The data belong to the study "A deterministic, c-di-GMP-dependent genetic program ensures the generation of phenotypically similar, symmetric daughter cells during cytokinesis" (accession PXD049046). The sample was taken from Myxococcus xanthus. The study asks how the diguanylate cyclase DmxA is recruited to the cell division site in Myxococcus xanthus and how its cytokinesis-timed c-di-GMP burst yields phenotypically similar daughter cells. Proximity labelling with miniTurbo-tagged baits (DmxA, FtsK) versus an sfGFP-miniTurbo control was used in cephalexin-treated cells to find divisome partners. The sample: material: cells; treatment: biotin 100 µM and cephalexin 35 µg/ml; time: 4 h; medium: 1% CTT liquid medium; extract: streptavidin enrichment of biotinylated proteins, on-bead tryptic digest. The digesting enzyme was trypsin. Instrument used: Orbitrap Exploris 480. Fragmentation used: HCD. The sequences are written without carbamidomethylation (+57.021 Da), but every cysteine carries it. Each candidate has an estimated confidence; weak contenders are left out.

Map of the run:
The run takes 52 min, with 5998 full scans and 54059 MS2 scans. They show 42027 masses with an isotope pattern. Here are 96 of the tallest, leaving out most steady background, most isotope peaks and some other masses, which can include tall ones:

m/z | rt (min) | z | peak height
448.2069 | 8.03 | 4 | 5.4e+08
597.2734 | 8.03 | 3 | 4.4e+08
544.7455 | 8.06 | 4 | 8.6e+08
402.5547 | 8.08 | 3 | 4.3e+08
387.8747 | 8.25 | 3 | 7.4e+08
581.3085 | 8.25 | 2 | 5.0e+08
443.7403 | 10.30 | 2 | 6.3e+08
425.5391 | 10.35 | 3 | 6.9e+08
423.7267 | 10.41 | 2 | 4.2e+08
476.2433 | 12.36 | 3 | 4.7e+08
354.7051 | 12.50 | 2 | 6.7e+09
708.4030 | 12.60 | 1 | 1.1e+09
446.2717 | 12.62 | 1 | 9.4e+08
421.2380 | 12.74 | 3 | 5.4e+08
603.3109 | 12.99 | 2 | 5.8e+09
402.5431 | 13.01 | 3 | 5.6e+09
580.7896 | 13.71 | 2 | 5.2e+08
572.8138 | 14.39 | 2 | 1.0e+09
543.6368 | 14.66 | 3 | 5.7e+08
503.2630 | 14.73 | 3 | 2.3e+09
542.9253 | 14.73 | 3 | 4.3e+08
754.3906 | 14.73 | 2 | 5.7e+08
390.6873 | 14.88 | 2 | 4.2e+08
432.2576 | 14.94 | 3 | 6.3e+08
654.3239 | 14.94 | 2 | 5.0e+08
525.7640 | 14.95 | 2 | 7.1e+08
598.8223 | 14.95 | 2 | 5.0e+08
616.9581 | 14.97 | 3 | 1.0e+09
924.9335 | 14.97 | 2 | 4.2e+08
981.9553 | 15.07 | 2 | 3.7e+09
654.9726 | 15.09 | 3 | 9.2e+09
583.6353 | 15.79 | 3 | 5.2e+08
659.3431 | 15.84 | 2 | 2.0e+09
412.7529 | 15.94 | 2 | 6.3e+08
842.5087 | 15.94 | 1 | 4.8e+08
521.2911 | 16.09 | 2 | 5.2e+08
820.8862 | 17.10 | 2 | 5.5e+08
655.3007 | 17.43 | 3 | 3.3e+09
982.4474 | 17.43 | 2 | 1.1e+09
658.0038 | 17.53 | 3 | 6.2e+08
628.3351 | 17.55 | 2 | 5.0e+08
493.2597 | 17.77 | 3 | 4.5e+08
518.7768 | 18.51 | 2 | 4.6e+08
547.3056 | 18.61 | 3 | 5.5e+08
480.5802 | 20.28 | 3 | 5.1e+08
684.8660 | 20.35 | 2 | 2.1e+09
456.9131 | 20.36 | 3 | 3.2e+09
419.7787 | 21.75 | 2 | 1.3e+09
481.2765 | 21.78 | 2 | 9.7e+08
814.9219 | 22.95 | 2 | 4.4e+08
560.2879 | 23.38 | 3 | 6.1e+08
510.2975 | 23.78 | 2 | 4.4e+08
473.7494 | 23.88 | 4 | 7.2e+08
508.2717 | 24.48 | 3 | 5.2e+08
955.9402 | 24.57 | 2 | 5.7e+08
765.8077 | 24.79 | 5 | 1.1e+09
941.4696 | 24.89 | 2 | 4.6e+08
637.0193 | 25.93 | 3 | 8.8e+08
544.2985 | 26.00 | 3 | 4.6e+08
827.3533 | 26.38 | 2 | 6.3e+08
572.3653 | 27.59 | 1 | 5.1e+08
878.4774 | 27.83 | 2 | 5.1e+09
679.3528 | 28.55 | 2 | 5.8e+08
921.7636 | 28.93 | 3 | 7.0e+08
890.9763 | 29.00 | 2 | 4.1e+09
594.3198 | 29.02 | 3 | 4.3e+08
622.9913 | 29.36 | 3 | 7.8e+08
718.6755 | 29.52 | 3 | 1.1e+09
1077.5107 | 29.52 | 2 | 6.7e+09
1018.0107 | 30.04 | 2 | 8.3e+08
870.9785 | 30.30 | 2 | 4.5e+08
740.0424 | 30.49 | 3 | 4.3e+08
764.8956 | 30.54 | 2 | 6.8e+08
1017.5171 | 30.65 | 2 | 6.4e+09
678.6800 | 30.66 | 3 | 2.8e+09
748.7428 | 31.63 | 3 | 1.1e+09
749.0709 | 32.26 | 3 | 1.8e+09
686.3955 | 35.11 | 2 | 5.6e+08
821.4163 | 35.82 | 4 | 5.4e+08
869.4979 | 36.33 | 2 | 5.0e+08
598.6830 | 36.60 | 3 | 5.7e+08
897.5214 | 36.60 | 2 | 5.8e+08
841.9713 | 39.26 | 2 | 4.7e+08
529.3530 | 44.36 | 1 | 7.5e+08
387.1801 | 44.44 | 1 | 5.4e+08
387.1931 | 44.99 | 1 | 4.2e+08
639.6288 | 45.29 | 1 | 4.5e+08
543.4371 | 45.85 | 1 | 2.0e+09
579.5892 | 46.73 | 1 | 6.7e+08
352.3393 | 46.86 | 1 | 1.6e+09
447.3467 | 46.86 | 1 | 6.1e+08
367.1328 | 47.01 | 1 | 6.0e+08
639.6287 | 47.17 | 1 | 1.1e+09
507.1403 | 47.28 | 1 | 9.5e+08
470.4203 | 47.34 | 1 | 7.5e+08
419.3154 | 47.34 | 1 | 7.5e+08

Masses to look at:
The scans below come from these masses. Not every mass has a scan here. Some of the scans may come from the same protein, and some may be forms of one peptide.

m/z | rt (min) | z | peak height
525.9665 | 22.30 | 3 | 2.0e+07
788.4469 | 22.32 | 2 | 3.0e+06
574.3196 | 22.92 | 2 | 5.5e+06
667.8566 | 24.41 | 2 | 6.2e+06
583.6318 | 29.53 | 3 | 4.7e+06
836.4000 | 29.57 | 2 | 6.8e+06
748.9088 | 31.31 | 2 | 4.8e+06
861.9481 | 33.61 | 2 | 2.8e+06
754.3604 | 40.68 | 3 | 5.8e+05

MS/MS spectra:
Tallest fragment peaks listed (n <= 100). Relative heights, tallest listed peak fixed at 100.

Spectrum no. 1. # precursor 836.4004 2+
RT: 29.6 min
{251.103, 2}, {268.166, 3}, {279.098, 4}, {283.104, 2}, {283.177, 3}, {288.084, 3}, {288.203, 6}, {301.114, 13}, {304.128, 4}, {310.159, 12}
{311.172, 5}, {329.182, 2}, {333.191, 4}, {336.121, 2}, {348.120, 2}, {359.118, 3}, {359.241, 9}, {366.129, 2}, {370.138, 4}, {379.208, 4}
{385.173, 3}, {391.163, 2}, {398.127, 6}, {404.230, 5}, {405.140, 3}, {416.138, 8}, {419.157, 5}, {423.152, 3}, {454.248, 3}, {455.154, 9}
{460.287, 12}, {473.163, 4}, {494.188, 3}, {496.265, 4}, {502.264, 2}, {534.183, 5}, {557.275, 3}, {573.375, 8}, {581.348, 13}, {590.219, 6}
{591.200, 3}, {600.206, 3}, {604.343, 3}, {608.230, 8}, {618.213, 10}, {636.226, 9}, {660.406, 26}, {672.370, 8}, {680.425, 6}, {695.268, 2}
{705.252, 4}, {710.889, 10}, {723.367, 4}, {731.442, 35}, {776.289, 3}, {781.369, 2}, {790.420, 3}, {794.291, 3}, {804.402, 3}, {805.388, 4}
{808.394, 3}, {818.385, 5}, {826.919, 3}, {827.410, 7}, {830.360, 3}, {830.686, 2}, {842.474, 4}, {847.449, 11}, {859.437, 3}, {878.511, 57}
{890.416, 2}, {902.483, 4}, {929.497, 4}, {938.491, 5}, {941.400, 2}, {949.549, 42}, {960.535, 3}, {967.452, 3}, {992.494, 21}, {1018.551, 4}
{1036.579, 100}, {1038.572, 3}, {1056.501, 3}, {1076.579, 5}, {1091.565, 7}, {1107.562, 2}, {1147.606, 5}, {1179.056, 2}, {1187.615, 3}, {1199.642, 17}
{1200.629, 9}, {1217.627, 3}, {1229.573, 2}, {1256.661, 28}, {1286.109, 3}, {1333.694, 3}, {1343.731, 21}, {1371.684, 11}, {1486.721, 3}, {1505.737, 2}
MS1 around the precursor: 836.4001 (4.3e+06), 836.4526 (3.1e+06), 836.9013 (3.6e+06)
Fragment assignments: 1036.579 is y10+; 878.511 is y8+; 949.549 is y9+; 731.442 is y7+; 1256.661 is y12+; 660.406 is y6+; 1199.642 is y11+; 301.114 is b4+; 460.287 is y4+; 1371.684 is y13+; 618.213 is b7-H2O+; 359.241 is y3+; 455.154 is b6-H2O+; 636.226 is b7+; 573.375 is y5+; 416.138 is b5+; 608.230 is a7+; 288.203 is y2+; 398.127 is b5-H2O+; 473.163 is b6+; 705.252 is b8-H2O+; 423.152 is int(DGYS); 776.289 is b9-H2O+; 1486.721 is y14+; 359.118 is int(GADD); 288.084 is int(DDG); 794.291 is b9+; 336.121 is int(DGY); 283.104 is b4-H2O+; 251.103 is int(YS)
Possible sequences:
#1 GGADDGYSAFASLTAIR | confident

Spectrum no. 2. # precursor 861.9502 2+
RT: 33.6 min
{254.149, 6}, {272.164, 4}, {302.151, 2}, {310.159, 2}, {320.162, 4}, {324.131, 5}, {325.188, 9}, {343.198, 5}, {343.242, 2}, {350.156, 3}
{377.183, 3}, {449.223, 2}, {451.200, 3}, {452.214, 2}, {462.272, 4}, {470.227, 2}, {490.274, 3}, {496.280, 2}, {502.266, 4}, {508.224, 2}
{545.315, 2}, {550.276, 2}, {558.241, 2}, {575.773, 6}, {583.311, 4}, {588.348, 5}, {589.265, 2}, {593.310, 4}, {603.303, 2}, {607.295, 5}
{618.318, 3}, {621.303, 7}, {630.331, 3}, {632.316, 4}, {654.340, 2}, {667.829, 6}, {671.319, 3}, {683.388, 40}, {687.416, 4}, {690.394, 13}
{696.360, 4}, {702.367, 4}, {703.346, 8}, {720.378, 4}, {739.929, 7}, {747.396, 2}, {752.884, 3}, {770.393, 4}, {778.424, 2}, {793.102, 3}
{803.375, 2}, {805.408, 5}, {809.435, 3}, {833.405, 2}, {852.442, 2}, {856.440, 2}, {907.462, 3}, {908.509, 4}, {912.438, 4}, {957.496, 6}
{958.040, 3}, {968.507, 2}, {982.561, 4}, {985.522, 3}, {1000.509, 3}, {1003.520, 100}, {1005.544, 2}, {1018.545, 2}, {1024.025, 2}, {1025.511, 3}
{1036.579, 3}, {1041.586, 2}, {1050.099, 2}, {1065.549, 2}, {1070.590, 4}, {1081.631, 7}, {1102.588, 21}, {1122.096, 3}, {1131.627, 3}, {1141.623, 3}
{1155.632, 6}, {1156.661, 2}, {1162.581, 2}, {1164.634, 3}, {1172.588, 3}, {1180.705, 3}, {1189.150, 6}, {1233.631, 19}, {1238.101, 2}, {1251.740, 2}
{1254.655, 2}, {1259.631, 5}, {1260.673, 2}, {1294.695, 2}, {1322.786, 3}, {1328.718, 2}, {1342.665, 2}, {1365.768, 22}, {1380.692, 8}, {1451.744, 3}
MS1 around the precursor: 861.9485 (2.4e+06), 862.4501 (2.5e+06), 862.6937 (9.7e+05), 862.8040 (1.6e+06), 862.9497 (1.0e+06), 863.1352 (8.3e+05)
Fragment assignments: 1003.520 is y9+; 1102.588 is y10+; 1233.631 is y11+; 690.394 is y6+; 325.188 is b4-H2O+; 1380.692 is y12+; 621.303 is b6+; 254.149 is b3-H2O+; 805.408 is y7+; 343.198 is b4+; 272.164 is b3+; 593.310 is a6+; 320.162 is int(TAF); 702.367 is b7-H2O+; 720.378 is b7+; 462.272 is a5+; 502.266 is y9++; 1451.744 is y13+; 985.522 is y9-H2O+; 451.200 is int(TAFM); 490.274 is b5+; 350.156 is int(AFM); 603.303 is b6-H2O+; 302.151 is int(PGF); 449.223 is int(AFMV)
Possible sequences:
#1 GITAFMVPTDTPGFIR | probable
Looks chimeric with: AHDYALVHQDIAAVVEASRPVPVK, 3+, precursor 862.47. Ions: 324.131 is b3+; 671.319 is b6+; 1081.631 is y10+; 1180.705 is y11+; 1251.740 is y12+; 1322.786 is y13+

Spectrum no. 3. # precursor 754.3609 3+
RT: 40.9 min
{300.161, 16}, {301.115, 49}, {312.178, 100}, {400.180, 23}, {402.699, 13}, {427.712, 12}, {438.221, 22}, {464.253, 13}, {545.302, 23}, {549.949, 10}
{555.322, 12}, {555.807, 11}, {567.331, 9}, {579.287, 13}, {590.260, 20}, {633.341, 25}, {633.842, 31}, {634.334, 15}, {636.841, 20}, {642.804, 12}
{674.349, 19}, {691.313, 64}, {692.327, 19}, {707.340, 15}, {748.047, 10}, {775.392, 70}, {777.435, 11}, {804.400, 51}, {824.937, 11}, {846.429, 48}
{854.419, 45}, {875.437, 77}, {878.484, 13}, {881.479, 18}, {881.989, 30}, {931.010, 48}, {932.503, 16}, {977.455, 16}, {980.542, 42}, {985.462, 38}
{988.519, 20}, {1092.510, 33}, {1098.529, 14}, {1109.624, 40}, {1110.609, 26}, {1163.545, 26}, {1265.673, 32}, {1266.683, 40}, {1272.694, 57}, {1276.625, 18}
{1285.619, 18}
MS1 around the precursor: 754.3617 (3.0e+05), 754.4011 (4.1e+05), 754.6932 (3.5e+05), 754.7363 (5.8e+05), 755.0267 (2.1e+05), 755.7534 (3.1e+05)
Fragment assignments: 775.392 is y7+; 846.429 is y8+; 854.419 is b7+; 985.462 is b8+; 1092.510 is y10+; 1163.545 is y11+; 545.302 is y5+; 674.349 is y6+; 1276.625 is y12+; 977.455 is y9+; 707.340 is b6+; 1098.529 is b9+; 579.287 is b5+; 427.712 is b7++; 642.804 is b11++
Possible sequences:
#1 EHQAIQFMIADMATEIDAAR | confident
Looks chimeric with: DGQVVIRPIMYIALTYDHR, 3+, precursor 754.06. Ions: 301.115 is b3+; 312.178 is y2+; 400.180 is b4+; 691.313 is y5+; 804.400 is y6+; 875.437 is y7+; 988.519 is y8+

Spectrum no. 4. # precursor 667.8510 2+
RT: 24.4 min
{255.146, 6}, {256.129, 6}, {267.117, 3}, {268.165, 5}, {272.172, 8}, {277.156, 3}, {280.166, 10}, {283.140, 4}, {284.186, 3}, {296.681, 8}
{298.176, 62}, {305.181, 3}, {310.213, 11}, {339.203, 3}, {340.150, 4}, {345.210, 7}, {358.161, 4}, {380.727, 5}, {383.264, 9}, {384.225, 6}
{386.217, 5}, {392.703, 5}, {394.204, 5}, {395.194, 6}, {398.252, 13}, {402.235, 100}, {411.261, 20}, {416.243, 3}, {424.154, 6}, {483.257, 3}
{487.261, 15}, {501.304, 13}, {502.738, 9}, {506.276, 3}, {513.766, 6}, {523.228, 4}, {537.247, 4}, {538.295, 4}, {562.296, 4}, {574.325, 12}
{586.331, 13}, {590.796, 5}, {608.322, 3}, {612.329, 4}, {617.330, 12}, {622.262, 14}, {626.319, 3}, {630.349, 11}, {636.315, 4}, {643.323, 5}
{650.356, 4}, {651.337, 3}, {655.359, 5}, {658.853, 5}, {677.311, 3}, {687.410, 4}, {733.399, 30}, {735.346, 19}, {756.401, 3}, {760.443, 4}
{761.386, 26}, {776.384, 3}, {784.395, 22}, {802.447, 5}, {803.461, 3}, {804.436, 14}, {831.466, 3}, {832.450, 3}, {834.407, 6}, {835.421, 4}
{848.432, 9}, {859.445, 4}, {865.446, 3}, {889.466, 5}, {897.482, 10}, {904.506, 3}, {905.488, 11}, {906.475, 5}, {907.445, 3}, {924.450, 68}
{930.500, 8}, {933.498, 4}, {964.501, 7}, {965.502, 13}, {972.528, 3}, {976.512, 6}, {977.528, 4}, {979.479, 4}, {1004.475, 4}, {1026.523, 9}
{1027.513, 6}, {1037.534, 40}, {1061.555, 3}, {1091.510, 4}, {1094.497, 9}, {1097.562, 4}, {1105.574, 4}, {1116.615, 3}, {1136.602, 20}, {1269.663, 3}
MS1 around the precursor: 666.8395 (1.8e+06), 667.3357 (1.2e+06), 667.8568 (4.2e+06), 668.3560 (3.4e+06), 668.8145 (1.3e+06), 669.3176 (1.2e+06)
Fragment assignments: 402.235 is y4+; 924.450 is y8+; 298.176 is b3+; 1037.534 is y9+; 761.386 is y7+; 411.261 is b4+; 1136.602 is y10+; 501.304 is y5+; 574.325 is b5+; 617.330 is y11++; 310.213 is int(PVI); 630.349 is y6+; 280.166 is b3-H2O+; 383.264 is a4+; 384.225 is y4-H2O+; 424.154 is int(YME); 834.407 is b7+; 256.129 is int(PGT); 658.853 is parent-H2O++; 305.181 is y3+; 277.156 is int(IY); 608.322 is y11-H2O++
Possible sequences:
#1 TPVIYMEVPGTK | probable

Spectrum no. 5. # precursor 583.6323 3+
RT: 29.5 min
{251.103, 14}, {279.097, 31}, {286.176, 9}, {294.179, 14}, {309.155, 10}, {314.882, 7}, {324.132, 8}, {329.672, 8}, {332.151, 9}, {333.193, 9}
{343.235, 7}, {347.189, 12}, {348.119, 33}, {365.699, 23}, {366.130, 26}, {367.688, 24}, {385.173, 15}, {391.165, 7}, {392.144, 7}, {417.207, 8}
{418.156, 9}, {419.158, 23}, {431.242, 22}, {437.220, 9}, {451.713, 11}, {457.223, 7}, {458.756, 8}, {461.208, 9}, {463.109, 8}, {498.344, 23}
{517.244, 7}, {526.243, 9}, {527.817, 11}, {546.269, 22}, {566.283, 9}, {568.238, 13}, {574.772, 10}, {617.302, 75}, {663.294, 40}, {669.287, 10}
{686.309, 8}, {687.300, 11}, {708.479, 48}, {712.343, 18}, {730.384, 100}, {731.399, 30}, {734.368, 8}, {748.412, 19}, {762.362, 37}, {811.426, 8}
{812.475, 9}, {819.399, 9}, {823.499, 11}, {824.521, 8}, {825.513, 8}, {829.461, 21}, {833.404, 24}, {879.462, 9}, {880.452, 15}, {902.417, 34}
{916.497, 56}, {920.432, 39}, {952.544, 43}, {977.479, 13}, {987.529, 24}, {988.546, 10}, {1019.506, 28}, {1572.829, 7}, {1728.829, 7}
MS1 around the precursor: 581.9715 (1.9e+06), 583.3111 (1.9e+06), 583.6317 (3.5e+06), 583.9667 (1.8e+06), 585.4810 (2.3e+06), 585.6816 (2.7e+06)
Fragment assignments: 730.384 is y6+; 617.302 is y5+; 916.497 is y8+; 663.294 is b5+; 920.432 is b8+; 762.362 is b6+; 902.417 is b8-H2O+; 1019.506 is b9+; 987.529 is y9+; 833.404 is b7+; 365.699 is y6++; 431.242 is y3+; 546.269 is y4+; 829.461 is y7+; 294.179 is y2+; 451.713 is b8-H2O++; 309.155 is y5++; 332.151 is b5++; 458.756 is y8++; 734.368 is a6+; 417.207 is b7++; 324.132 is int(ADH); 343.235 is b3+
Possible sequences:
#1 KLTCCVASVIADHFK | confident

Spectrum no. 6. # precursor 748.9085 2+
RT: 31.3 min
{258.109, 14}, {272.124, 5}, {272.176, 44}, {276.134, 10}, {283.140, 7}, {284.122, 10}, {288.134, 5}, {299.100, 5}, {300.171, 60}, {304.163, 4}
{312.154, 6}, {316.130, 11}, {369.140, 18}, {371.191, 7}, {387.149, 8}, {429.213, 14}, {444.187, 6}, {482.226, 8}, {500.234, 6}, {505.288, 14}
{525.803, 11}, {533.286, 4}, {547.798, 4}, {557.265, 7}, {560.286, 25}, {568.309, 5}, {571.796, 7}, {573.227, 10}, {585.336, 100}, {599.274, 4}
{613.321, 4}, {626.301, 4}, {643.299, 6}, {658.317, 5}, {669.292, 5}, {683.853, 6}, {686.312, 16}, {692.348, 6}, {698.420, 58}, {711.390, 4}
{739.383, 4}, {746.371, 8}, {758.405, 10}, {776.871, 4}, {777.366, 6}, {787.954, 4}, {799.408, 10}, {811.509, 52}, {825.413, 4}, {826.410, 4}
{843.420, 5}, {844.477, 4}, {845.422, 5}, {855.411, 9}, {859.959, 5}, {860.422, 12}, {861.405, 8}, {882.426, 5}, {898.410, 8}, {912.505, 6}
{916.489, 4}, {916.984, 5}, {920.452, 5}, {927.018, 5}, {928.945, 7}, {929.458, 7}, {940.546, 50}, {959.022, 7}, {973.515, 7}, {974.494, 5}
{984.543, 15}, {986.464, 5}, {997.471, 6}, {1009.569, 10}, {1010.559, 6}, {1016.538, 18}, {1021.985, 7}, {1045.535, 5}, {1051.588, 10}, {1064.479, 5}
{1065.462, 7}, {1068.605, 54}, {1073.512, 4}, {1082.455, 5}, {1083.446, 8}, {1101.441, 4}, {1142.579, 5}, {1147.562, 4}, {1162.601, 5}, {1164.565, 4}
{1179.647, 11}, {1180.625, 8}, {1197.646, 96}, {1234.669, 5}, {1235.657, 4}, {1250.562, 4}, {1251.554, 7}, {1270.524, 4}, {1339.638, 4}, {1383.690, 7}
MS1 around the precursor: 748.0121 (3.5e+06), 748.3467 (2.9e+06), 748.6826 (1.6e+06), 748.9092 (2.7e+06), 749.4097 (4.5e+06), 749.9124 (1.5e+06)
Fragment assignments: 585.336 is y5+; 1197.646 is y10+; 300.171 is b2+; 698.420 is y6+; 1068.605 is y9+; 811.509 is y7+; 940.546 is y8+; 272.176 is a2+; 369.140 is int(EQE-H2O); 686.312 is b5+; 429.213 is b3+; 258.109 is int(EQ); 1179.647 is y10-H2O+; 316.130 is int(WE); 525.803 is y9-H2O++; 573.227 is int(WEQE); 1051.588 is y9-NH3+; 387.149 is int(EQE); 1180.625 is y10-NH3+; 371.191 is int(QEI); 444.187 is int(WEQ); 683.853 is y11-NH3++; 500.234 is int(EQEI); 288.134 is int(WE-CO); 669.292 is b5-NH3+; 658.317 is a5+; 568.309 is y5-NH3+; 304.163 is y2+
Possible sequences:
#1 IWEQEILPALER | confident

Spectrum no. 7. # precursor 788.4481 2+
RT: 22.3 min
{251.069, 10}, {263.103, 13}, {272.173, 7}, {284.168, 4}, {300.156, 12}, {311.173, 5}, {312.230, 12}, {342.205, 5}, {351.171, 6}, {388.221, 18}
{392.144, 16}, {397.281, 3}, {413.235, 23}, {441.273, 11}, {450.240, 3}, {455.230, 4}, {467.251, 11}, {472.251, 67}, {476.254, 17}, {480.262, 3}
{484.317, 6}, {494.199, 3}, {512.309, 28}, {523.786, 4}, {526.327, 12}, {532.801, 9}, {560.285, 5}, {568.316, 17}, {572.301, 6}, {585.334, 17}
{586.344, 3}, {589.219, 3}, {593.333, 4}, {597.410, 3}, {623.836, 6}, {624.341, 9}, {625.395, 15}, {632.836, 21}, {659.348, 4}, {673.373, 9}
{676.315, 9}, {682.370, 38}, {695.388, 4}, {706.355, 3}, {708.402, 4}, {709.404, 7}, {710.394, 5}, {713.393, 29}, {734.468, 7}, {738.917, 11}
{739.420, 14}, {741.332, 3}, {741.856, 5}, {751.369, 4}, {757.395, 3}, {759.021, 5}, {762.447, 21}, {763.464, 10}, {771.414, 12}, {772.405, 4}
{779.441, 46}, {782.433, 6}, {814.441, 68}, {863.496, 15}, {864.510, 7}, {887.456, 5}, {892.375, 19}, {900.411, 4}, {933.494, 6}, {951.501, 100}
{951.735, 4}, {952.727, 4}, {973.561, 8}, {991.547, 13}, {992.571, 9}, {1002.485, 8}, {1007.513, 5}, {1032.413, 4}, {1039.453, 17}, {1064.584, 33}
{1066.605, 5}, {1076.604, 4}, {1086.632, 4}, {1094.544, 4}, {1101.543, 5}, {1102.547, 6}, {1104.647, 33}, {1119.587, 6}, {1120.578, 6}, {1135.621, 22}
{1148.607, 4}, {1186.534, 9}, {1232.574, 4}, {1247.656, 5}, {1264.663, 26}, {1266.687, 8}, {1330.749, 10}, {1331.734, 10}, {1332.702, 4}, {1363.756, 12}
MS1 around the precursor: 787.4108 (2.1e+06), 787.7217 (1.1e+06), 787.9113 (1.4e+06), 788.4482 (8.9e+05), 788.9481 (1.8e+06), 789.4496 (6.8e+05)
Fragment assignments: 951.501 is y8+; 814.441 is y7+; 472.251 is y4+; 779.441 is parent-H2O++; 682.370 is y12++; 1104.647 is b10+; 1064.584 is y9+; 713.393 is y6+; 512.309 is b5+; 1264.663 is y11+; 1135.621 is y10+; 632.836 is y11++; 762.447 is b7+; 568.316 is y10++; 476.254 is y8++; 585.334 is y5+; 863.496 is b8+; 625.395 is b6+; 739.420 is y13++ 13C; 991.547 is b9+; 312.230 is b3+; 1363.756 is y12+; 300.156 is int(VEA); 441.273 is b4+; 467.251 is y8-H2O++; 738.917 is y13++; 1330.749 is b12+; 673.373 is y12-H2O++; 532.801 is y9++; 624.341 is y11-H2O++ 13C; 973.561 is b9-H2O+; 933.494 is y8-H2O+; 623.836 is y11-H2O++; 1247.656 is y11-NH3+; 342.205 is int(LVE); 1086.632 is b10-H2O+; 455.230 is y4-NH3+; 523.786 is y9-H2O++; 695.388 is y6-H2O+
Possible sequences:
#1 VLVEALHTQIPEAR | confident

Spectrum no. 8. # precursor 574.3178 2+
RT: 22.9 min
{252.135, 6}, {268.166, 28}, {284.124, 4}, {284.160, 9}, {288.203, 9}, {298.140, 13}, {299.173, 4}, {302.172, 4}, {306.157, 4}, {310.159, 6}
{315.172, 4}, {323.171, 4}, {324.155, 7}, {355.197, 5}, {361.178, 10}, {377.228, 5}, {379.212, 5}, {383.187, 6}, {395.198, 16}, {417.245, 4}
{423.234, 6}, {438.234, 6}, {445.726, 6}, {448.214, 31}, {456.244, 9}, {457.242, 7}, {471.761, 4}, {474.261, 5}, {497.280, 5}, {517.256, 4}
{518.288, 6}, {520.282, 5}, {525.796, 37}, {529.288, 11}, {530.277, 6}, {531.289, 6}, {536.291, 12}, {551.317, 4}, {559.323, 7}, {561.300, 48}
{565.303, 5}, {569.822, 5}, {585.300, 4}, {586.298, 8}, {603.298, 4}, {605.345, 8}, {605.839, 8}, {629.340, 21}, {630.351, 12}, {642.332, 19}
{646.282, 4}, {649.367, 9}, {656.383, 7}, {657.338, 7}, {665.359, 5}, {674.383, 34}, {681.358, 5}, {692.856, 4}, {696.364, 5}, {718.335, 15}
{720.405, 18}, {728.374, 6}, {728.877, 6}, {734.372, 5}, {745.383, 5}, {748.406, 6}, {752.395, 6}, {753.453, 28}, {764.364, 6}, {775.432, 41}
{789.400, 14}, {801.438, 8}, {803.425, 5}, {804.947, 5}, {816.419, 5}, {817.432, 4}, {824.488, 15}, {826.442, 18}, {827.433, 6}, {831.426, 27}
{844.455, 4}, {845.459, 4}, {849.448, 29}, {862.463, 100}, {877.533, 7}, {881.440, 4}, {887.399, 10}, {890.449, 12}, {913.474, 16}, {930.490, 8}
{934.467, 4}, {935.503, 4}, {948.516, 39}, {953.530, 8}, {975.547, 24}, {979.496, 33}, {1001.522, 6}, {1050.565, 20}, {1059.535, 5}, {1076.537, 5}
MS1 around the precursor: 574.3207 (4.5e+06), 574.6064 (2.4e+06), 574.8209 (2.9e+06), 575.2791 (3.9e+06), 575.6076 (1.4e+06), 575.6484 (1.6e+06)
Fragment assignments: 862.463 is y8+; 561.300 is y5+; 775.432 is y7+; 674.383 is y6+; 448.214 is y4+; 268.166 is b3-H2O+; 975.547 is y9+; 456.244 is b5-H2O+; 284.160 is int(TIS-H2O); 379.212 is y7-H2O++; 355.197 is b4-H2O+; 302.172 is int(TIS); 844.455 is y8-H2O+
Possible sequences:
#1 ATISTLLSGER | confident
Looks chimeric with: AQVEALFVDR, 2+, precursor 574.31. Ions: 299.173 is b3+; 649.367 is y5+; 720.405 is y6+; 849.448 is y7+; 948.516 is y8+

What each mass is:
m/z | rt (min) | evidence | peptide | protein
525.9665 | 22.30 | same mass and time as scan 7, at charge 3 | VLVEALHTQIPEAR | Peptidase, M20 (Glutamate carboxypeptidase) family (Q1DEW1)
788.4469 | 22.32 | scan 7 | VLVEALHTQIPEAR | Peptidase, M20 (Glutamate carboxypeptidase) family (Q1DEW1)
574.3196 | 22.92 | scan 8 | ATISTLLSGER | Flp pilus assembly protein CpaB (Q1D3F5)
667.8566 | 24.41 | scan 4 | TPVIYMEVPGTK | Peptidase, M20 (Glutamate carboxypeptidase) family (Q1DEW1)
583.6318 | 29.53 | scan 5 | KLTCCVASVIADHFK | Peptidase, M20 (Glutamate carboxypeptidase) family (Q1DEW1)
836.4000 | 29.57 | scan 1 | GGADDGYSAFASLTAIR | Peptidase, M20 (Glutamate carboxypeptidase) family (Q1DEW1)
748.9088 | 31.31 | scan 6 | IWEQEILPALER | Peptidase, M20 (Glutamate carboxypeptidase) family (Q1DEW1)
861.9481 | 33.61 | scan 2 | GITAFMVPTDTPGFIR | Cyclohexane-1-carbonyl-CoA dehydrogenase (A0AAE6G183)
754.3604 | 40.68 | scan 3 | EHQAIQFMIADMATEIDAAR | Cyclohexane-1-carbonyl-CoA dehydrogenase (A0AAE6G183)

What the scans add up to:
- Scans 1, 4, 5, 6 and 7: 5 peptides of Peptidase, M20 (Glutamate carboxypeptidase) family (MXAN_0543, Q1DEW1). These scans cover residues 63-74, 132-143, 183-199, 310-323 and 511-525 of its 526 residues.
- Scans 2 and 3: 2 peptides of Cyclohexane-1-carbonyl-CoA dehydrogenase (BHS09_18725, A0AAE6G183). These scans cover residues 180-195 and 277-296 of its 380 residues.